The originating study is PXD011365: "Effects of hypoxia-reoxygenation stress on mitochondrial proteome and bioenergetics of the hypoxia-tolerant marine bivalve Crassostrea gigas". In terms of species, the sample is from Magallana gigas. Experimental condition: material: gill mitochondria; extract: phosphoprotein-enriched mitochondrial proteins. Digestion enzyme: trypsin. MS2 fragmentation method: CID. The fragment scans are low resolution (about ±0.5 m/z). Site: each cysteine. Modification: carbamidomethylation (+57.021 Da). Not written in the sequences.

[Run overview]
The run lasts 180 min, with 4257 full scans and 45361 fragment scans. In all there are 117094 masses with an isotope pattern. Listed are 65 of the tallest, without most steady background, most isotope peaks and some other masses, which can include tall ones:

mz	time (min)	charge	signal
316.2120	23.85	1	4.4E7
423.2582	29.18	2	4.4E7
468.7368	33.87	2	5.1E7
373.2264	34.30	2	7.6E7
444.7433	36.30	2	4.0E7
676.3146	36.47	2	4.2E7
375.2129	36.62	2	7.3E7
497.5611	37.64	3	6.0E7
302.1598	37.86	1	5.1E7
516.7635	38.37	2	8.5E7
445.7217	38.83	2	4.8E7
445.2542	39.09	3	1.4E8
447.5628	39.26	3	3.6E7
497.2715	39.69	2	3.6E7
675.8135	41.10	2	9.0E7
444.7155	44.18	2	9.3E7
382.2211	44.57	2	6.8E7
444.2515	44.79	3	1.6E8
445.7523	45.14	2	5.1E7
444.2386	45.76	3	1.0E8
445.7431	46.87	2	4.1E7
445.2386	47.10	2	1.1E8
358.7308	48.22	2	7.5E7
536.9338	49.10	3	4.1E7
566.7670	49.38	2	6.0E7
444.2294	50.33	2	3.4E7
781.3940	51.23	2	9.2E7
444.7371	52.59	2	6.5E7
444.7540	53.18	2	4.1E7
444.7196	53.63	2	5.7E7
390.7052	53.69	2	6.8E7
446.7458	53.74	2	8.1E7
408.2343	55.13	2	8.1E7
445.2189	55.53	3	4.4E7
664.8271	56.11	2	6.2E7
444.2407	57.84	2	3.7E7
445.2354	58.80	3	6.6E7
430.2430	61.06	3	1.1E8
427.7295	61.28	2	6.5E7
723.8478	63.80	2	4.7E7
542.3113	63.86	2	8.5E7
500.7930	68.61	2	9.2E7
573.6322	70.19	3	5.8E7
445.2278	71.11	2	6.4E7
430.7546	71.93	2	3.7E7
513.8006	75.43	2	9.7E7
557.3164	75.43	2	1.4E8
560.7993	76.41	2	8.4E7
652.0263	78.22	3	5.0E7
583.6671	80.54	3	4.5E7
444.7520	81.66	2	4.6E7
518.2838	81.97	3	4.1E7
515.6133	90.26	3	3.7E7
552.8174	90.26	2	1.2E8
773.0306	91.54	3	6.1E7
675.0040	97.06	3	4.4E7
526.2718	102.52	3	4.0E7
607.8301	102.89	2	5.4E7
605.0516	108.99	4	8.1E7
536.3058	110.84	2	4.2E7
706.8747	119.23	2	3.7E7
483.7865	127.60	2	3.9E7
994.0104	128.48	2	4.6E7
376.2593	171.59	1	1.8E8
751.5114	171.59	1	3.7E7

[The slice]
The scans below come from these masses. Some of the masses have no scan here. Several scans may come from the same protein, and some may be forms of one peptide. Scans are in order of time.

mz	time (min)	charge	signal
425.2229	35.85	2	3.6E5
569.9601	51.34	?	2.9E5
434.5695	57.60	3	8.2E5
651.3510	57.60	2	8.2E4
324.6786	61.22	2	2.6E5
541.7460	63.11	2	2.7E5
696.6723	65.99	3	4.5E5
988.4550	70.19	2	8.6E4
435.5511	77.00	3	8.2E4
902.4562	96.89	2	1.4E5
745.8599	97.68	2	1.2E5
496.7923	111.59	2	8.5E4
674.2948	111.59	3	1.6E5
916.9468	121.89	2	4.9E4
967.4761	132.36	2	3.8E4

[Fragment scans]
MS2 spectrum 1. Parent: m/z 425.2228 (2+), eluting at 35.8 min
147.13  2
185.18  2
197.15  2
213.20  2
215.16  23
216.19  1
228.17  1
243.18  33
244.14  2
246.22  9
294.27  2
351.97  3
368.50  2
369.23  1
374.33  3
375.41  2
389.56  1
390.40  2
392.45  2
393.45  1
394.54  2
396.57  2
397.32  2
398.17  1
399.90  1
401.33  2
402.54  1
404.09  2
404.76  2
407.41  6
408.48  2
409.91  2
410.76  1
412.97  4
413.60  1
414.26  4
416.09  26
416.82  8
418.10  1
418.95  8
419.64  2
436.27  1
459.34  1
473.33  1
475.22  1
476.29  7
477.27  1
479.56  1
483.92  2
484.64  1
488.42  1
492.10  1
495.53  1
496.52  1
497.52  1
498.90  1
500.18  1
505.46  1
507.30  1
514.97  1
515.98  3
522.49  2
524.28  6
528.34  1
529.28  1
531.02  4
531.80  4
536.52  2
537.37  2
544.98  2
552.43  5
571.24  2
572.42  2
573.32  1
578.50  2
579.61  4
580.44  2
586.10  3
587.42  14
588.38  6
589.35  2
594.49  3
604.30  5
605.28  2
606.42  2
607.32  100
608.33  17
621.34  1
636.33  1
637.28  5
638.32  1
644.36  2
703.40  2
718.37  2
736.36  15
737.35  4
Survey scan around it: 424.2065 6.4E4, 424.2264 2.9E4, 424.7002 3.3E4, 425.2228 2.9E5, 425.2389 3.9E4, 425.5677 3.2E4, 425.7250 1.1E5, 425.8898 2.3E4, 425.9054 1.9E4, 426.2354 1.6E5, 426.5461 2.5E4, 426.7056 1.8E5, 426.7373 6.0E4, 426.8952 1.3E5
Match: IEMTEVK
Match probability: 99%
What each peak is: 215.16 = a2; 243.18 = b2; 246.22 = y2; 374.33 = b3; 416.09 = p-H2O²⁺; 476.29 = y4; 477.27 = y4 13C; 604.30 = b5; 605.28 = b5 13C; 607.32 = y5; 608.33 = y5 13C; 718.37 = y6-H2O; 736.36 = y6; 737.35 = y6 13C

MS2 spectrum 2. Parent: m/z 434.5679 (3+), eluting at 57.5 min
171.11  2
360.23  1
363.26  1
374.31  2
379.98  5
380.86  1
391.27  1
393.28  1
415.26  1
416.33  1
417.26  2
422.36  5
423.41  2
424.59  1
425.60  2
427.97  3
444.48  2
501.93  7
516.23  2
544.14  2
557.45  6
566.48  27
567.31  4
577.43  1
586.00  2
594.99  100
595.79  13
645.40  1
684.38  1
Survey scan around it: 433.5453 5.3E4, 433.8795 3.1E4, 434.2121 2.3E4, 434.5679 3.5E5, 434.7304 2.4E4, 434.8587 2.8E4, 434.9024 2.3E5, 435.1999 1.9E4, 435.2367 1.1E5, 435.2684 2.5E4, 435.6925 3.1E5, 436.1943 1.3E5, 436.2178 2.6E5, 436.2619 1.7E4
Match: LGEDEIEQIKK
Match probability: 99%
What each peak is: 171.11 = b2; 379.98 = y6²⁺; 501.93 = y8²⁺; 544.14 = b5; 557.45 = y9-H2O²⁺; 566.48 = y9²⁺; 594.99 = y10²⁺

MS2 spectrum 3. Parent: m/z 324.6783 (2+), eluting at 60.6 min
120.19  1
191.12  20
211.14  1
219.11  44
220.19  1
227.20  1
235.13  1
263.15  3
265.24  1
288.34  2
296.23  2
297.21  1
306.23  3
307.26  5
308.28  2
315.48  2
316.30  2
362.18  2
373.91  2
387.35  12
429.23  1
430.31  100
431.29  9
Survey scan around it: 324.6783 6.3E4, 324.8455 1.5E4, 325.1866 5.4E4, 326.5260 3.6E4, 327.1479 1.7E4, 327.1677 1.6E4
Match: not identified

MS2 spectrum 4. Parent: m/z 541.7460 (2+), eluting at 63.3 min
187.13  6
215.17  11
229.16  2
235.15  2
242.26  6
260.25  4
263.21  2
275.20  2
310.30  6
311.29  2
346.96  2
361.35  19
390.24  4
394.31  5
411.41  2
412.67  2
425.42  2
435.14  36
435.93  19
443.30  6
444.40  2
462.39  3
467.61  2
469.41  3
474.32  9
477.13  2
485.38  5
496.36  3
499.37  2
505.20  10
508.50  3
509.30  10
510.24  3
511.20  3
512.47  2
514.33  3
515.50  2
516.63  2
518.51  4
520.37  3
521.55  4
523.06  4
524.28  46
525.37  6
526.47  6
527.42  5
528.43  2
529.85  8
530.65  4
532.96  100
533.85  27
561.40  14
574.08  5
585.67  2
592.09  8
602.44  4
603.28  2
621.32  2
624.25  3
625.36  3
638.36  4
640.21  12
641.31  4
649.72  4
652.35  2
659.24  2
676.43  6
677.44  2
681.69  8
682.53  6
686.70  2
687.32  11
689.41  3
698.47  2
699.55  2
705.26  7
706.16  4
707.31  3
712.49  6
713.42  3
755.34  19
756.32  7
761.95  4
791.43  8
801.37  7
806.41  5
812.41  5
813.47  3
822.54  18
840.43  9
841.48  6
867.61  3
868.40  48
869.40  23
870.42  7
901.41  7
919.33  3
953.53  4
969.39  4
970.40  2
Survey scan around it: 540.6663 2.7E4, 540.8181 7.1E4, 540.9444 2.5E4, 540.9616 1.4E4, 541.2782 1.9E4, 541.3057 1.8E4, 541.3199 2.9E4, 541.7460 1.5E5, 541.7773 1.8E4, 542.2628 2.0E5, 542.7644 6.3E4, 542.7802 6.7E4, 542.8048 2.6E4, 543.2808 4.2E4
Match: LTLDMDSCK
Match probability: 99%
What each peak is: 215.17 = b2; 310.30 = b3-H2O; 394.31 = y3; 435.14 = y7²⁺; 443.30 = b4; 444.40 = b4 13C; 509.30 = y4; 510.24 = y4 13C; 532.96 = p-H2O²⁺; 640.21 = y5; 641.31 = y5 13C; 689.41 = b6; 755.34 = y6; 756.32 = y6 13C; 868.40 = y7; 869.40 = y7 13C; 969.39 = y8; 970.40 = y8 13C

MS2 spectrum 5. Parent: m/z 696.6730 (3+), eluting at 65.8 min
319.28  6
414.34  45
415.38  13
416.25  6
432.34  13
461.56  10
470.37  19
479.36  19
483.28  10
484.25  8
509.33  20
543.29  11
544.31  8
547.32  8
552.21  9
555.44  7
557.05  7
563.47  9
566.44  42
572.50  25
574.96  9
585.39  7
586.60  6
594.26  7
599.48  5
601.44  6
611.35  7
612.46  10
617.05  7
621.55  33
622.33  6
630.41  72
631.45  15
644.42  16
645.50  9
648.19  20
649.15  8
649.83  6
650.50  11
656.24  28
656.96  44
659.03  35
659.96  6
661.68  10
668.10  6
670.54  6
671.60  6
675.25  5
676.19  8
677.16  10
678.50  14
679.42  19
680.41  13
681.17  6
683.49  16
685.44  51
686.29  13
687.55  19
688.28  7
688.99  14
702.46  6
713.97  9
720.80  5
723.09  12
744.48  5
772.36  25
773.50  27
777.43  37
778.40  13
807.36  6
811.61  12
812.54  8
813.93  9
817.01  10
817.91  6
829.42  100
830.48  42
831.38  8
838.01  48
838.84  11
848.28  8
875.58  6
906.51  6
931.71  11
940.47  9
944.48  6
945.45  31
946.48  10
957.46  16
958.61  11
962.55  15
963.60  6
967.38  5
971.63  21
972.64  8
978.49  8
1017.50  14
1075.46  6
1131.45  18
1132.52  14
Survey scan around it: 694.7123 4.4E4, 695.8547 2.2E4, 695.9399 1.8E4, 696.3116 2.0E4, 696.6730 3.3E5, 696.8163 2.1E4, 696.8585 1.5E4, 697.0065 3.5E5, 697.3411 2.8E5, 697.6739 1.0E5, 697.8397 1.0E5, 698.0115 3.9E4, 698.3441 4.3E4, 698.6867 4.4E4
Match: KESAMTEPAWQGAGTEPGLK
Match probability: 99%
What each peak is: 414.34 = y4; 415.38 = y4 13C; 479.36 = y10²⁺; 543.29 = y5; 547.32 = b5; 566.44 = b10²⁺; 572.50 = y11²⁺; 621.55 = b11-H2O²⁺; 630.41 = b11²⁺; 644.42 = y6; 645.50 = y6 13C; 648.19 = b6; 649.15 = b6 13C; 656.24 = y13²⁺; 659.03 = b12²⁺; 685.44 = b13-H2O²⁺; 713.97 = b14-H2O²⁺; 720.80 = y14²⁺; 723.09 = b14²⁺; 772.36 = y8; 773.50 = b15²⁺; 777.43 = b7; 778.40 = b7 13C; 829.42 = y9; 830.48 = y9 13C; 838.01 = b16²⁺; 945.45 = b9; 946.48 = b9 13C; 957.46 = y10; 958.61 = y10 13C; 971.63 = b19²⁺ or y19-H2O²⁺; 1131.45 = b10; 1132.52 = b10 13C

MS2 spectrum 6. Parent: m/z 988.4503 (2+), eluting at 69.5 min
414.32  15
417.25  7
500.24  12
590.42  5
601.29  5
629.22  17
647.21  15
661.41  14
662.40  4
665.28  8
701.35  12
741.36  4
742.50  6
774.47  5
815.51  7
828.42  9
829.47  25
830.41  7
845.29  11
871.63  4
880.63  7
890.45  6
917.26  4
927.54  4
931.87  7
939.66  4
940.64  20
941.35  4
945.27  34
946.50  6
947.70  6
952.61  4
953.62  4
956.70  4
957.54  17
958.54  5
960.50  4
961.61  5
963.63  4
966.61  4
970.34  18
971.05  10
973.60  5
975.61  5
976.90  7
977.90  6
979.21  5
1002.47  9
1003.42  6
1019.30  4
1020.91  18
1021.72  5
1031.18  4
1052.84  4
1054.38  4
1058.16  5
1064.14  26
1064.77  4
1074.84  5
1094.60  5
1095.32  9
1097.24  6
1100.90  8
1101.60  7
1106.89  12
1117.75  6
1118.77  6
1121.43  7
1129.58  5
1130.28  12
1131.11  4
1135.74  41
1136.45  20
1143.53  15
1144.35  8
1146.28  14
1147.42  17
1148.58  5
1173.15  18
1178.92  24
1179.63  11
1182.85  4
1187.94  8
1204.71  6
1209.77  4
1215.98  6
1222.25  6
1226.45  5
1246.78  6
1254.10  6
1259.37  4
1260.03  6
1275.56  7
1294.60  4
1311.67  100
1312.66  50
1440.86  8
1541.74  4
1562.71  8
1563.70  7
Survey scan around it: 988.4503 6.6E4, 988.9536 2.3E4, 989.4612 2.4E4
Against scan 5, the neutral mass is about 112.11 Da lighter. The peaks in common include scan 5's y4, y9 and y10. Shifted by that mass: that scan's b7 to 665.28 (b6 here).
Match: ESAM[Oxidation]TEPAWQGAGTEPGLK
Match probability: 90%
What each peak is: 414.32 = y4; 647.21 = b6-H2O; 665.28 = b6; 701.35 = y7; 829.47 = y9; 830.41 = y9 13C; 957.54 = y10; 958.54 = y10 13C; 1143.53 = y11; 1144.35 = y11 13C; 1147.42 = b10; 1148.58 = b10 13C; 1275.56 = b12; 1294.60 = y13-NH3; 1311.67 = y13; 1312.66 = y13 13C; 1541.74 = y15; 1562.71 = b15; 1563.70 = b15 13C

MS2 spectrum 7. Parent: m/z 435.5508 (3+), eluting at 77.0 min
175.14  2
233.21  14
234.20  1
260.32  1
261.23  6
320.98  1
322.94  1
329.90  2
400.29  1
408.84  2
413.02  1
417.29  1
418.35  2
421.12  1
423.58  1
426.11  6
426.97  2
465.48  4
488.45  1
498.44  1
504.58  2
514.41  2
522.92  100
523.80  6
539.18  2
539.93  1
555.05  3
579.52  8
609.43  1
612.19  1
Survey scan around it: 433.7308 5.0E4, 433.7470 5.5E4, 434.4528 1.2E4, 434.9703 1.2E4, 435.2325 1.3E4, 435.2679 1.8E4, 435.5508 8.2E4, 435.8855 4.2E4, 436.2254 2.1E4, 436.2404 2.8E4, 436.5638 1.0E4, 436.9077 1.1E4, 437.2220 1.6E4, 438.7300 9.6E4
Match: [Acetyl]-M[Oxidation]AEVNVDEVIK
Match probability: 25%
What each peak is: 233.21 = a2; 261.23 = b2; 408.84 = y7²⁺; 522.92 = y9²⁺

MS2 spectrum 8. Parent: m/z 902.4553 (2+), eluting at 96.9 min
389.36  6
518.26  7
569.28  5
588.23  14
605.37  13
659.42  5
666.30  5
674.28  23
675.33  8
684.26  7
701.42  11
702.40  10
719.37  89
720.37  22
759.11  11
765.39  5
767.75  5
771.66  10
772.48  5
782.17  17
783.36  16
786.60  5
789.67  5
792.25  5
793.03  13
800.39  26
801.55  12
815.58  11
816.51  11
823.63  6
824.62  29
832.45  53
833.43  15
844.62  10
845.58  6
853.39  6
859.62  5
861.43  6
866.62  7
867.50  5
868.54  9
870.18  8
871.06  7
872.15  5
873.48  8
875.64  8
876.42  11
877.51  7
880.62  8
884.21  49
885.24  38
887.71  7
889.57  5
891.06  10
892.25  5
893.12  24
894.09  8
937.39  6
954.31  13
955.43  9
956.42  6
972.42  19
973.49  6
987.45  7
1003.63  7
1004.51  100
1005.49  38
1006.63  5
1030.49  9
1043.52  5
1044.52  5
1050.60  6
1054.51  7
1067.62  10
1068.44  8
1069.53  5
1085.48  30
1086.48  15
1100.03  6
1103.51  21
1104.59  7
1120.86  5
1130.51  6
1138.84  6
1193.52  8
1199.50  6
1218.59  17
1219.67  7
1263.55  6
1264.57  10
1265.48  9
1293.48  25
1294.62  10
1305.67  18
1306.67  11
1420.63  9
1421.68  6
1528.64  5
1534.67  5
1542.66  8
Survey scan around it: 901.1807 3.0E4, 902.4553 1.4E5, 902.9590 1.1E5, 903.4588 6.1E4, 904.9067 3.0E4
Match: GVLNDSDVTAINSEITR
Match probability: 99%
What each peak is: 389.36 = y3; 518.26 = y4; 569.28 = b6-NH3; 588.23 = y5-NH3; 605.37 = y5; 684.26 = b7-NH3; 701.42 = b7 or y6-H2O; 719.37 = y6; 720.37 = y6 13C; 800.39 = b8; 801.55 = b8 13C; 824.62 = y15²⁺; 832.45 = y7; 833.43 = y7 13C; 972.42 = b10; 973.49 = b10 13C; 987.45 = y9-NH3; 1004.51 = y9; 1005.49 = y9 13C; 1085.48 = b11; 1086.48 = b11 13C; 1103.51 = y10; 1104.59 = y10 13C; 1199.50 = b12; 1218.59 = y11; 1219.67 = y11 13C; 1305.67 = y12; 1306.67 = y12 13C; 1420.63 = y13; 1421.68 = y13 13C; 1528.64 = b15; 1534.67 = y14

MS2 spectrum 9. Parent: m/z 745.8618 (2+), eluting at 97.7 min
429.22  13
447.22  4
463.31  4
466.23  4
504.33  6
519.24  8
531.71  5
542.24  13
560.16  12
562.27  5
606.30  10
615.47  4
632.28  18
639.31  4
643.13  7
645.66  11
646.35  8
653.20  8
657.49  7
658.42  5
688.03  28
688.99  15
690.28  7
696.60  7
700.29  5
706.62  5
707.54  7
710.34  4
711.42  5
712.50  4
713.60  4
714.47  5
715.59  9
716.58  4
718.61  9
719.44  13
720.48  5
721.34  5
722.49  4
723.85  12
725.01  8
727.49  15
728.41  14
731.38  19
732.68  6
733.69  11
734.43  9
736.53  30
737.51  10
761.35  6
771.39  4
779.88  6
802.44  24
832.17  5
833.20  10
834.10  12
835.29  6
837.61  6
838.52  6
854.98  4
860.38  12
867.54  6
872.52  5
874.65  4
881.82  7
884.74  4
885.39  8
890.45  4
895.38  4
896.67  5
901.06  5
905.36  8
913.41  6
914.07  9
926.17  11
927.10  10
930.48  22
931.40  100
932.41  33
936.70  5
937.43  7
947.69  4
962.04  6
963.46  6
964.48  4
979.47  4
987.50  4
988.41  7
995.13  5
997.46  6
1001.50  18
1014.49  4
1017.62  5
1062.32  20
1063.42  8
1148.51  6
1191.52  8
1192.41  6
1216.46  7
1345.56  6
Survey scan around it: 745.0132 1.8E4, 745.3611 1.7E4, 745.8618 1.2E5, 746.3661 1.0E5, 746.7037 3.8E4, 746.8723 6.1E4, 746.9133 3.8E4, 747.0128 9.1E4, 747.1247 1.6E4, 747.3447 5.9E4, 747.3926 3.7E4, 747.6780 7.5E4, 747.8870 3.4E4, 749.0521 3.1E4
Match: LSVEMPDLSGGTER
Match probability: 99%
What each peak is: 429.22 = b4; 519.24 = y5; 542.24 = b5-H2O; 560.16 = b5; 606.30 = y6; 639.31 = b6-H2O; 645.66 = y12²⁺; 719.44 = y7; 720.48 = y7 13C; 834.10 = y8; 835.29 = y8 13C; 885.39 = b8; 913.41 = y9-H2O; 931.40 = y9; 932.41 = y9 13C; 1062.32 = y10; 1063.42 = y10 13C; 1191.52 = y11; 1192.41 = y11 13C

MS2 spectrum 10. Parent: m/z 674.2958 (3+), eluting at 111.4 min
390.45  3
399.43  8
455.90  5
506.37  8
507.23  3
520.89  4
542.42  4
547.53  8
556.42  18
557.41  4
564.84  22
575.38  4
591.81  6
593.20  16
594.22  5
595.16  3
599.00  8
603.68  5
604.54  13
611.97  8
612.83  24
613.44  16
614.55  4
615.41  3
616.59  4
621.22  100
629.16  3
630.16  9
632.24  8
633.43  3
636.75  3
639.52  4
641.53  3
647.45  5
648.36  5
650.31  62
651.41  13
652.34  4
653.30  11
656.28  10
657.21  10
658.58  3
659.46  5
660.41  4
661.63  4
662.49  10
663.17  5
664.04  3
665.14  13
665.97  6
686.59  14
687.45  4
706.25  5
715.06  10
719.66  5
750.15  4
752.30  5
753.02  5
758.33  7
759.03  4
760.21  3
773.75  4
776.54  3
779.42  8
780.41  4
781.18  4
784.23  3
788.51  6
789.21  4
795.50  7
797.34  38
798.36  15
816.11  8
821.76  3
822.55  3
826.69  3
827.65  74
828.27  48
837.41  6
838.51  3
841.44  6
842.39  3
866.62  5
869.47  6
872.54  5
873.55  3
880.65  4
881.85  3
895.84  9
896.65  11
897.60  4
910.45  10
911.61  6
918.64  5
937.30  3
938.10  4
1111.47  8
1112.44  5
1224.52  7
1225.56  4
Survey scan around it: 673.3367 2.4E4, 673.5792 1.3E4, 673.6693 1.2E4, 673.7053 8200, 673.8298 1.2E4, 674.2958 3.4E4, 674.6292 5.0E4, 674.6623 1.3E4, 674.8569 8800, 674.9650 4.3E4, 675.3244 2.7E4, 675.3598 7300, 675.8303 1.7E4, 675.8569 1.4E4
Match: YDWKDSNMALFGSDTDR
Match probability: 99%
What each peak is: 556.42 = b9²⁺; 593.20 = y5 or b4; 612.83 = b10²⁺; 632.24 = y6-H2O; 633.43 = y6-H2O 13C; 650.31 = y6; 651.41 = y6 13C; 686.59 = b11²⁺; 715.06 = b12²⁺ or y13²⁺; 797.34 = y7; 798.36 = y7 13C; 816.11 = b14²⁺; 910.45 = y8; 911.61 = y8 13C; 1111.47 = b9; 1224.52 = b10; 1225.56 = b10 13C

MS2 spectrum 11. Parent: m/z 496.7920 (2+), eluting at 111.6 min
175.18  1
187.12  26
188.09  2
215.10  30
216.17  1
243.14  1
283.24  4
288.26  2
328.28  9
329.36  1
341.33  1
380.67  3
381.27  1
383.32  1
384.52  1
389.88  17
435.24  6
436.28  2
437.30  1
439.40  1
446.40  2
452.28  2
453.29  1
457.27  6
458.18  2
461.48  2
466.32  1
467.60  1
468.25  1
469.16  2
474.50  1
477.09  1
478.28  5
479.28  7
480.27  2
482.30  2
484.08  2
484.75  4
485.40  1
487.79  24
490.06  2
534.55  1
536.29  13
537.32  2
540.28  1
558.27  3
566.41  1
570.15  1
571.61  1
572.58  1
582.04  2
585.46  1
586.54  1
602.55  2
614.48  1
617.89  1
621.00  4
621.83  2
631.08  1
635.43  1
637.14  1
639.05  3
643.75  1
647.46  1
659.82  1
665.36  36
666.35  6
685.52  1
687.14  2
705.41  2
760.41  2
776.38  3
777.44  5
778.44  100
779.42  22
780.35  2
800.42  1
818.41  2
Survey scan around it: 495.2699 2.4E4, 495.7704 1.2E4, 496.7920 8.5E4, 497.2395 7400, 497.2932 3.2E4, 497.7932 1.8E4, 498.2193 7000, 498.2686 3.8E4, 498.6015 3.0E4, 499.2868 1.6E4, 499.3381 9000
Match: TLIETFLR
Match probability: 99%
What each peak is: 187.12 = a2; 215.10 = b2; 288.26 = y2; 328.28 = b3; 389.88 = y6²⁺; 435.24 = y3; 436.28 = y3 13C; 457.27 = b4; 458.18 = b4 13C; 487.79 = p-H2O²⁺; 536.29 = y4; 537.32 = y4 13C; 558.27 = b5; 665.36 = y5; 666.35 = y5 13C; 760.41 = y6-H2O; 778.44 = y6; 779.42 = y6 13C; 818.41 = b7

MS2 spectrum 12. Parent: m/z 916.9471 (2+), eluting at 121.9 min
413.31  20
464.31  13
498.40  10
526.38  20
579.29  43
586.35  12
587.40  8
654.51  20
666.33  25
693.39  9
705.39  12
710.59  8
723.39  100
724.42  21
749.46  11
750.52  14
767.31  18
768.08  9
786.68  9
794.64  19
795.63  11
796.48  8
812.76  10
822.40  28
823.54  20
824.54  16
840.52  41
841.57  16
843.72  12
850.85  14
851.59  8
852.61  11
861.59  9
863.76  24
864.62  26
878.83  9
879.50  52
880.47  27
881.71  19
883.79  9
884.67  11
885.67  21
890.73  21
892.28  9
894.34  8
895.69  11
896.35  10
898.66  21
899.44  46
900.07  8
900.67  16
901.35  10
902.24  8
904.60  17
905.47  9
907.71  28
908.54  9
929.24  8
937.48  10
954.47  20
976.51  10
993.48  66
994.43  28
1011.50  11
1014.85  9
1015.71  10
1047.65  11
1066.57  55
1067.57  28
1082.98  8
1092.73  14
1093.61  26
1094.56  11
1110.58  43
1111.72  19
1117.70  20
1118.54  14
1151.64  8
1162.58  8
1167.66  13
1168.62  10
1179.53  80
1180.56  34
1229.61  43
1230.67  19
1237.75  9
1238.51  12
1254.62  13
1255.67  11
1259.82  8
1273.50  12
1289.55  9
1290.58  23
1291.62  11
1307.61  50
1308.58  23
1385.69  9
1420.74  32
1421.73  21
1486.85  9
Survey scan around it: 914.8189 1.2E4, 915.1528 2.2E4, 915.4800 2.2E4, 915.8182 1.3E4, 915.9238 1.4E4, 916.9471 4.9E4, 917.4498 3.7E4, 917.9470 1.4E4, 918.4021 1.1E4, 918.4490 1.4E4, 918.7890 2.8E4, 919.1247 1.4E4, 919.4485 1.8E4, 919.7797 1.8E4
Match: GLEIIQWNGVGSN[Deamidated]GMEK
Match probability: 95%
What each peak is: 413.31 = b4; 464.31 = y4; 498.40 = a5; 526.38 = b5; 579.29 = y5; 654.51 = b6 or y12²⁺; 666.33 = y6; 723.39 = y7; 724.42 = y7 13C; 822.40 = y8; 840.52 = b7; 841.57 = b7 13C; 879.50 = y9; 880.47 = y9 13C; 937.48 = b8-NH3; 954.47 = b8; 993.48 = y10; 994.43 = y10 13C; 1011.50 = b9; 1093.61 = b10-NH3; 1094.56 = b10-NH3 13C; 1110.58 = b10; 1111.72 = b10 13C; 1167.66 = b11; 1168.62 = b11 13C; 1179.53 = y11; 1180.56 = y11 13C; 1254.62 = b12; 1255.67 = b12 13C; 1290.58 = y12-NH3; 1291.62 = y12-NH3 13C; 1307.61 = y12; 1308.58 = y12 13C; 1420.74 = y13; 1421.73 = y13 13C

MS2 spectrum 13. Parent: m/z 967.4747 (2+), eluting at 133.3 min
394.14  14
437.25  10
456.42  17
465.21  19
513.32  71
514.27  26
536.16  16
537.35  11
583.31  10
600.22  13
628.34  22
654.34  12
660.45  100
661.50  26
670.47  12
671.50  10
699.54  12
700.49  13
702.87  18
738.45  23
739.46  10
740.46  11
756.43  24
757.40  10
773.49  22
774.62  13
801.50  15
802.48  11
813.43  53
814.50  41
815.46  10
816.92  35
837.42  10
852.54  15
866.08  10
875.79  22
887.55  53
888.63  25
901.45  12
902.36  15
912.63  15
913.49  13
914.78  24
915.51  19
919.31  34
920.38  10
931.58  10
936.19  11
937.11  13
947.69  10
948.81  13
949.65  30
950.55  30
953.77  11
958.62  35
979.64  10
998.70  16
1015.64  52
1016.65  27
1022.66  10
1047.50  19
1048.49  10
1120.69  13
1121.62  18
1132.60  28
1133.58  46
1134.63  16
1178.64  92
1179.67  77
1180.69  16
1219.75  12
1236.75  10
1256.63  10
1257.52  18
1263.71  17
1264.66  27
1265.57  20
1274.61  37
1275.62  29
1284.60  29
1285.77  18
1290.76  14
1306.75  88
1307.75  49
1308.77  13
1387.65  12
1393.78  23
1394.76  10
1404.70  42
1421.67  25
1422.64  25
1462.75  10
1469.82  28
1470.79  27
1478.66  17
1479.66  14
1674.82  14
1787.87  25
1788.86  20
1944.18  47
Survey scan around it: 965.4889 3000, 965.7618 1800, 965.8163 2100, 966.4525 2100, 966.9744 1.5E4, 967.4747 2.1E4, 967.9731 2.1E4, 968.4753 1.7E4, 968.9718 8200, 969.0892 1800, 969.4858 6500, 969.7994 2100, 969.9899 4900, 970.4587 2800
Match: YDDAYQYQNIFGPLVK
Match probability: 99%
What each peak is: 394.14 = b3; 437.25 = a4; 456.42 = y4; 465.21 = b4; 513.32 = y5; 514.27 = y5 13C; 600.22 = a5; 628.34 = b5; 660.45 = y6; 661.50 = y6 13C; 756.43 = b6 or y7-NH3; 773.49 = y7; 774.62 = y7 13C; 887.55 = y8; 888.63 = y8 13C; 901.45 = b7-H2O; 902.36 = b7-NH3; 919.31 = b7; 920.38 = b7 13C; 958.62 = p-H2O²⁺; 1015.64 = y9; 1016.65 = y9 13C; 1047.50 = b8; 1048.49 = b8 13C; 1178.64 = y10; 1179.67 = y10 13C; 1256.63 = b10-H2O; 1257.52 = b10-NH3; 1274.61 = b10; 1275.62 = b10 13C; 1306.75 = y11; 1307.75 = y11 13C; 1421.67 = b11; 1422.64 = b11 13C; 1469.82 = y12; 1470.79 = y12 13C; 1478.66 = b12; 1479.66 = b12 13C; 1787.87 = b15; 1788.86 = b15 13C

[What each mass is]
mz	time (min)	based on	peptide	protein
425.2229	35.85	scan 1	IEMTEVK	Actin-modulator (K1PE57)
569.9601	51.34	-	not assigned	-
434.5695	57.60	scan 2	LGEDEIEQIKK	Zinc transporter ZIP10 (K1R1F5)
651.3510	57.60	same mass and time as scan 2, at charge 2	LGEDEIEQIKK	Zinc transporter ZIP10 (K1R1F5)
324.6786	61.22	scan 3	not assigned	-
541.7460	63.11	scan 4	LTLDMDSCK	Rho GTPase-activating protein 17 (K1RNK8)
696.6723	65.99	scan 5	KESAMTEPAWQGAGTEPGLK	Actin-modulator (K1PE57)
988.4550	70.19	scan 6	ESAM[Oxidation]TEPAWQGAGTEPGLK	Actin-modulator (K1PE57)
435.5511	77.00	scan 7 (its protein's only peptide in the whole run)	[Acetyl]-M[Oxidation]AEVNVDEVIK (only a guess)	DNA 3'-5' helicase (K1RFJ4), if the peptide is right (rests on one peptide)
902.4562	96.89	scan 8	GVLNDSDVTAINSEITR	CARD domain-containing protein (A0A8W8LDD1)
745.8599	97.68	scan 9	LSVEMPDLSGGTER	CARD domain-containing protein (A0A8W8LDD1)
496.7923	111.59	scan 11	TLIETFLR	a variant or close relative of CARD domain-containing protein (A0A8W8LDD1)
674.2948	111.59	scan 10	YDWKDSNMALFGSDTDR	Actin-modulator (K1PE57)
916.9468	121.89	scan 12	GLEIIQWNGVGSN[Deamidated]GMEK	Actin-modulator (K1PE57)
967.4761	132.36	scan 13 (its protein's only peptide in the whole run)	YDDAYQYQNIFGPLVK	Regulator of nonsense transcripts 1 (A0A8W8I5Q4) (rests on one peptide)

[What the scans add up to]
- Scans 1, 5, 6, 10 and 12: 5 peptides of Actin-modulator (CGI_10002689, K1PE57, Magallana gigas). These scans cover residues 10-26, 30-49, 201-217 and 282-288 of its 330 residues.
- Scans 8, 9 and 11: 3 peptides of CARD domain-containing protein (A0A8W8LDD1, Magallana gigas) or of its close relatives.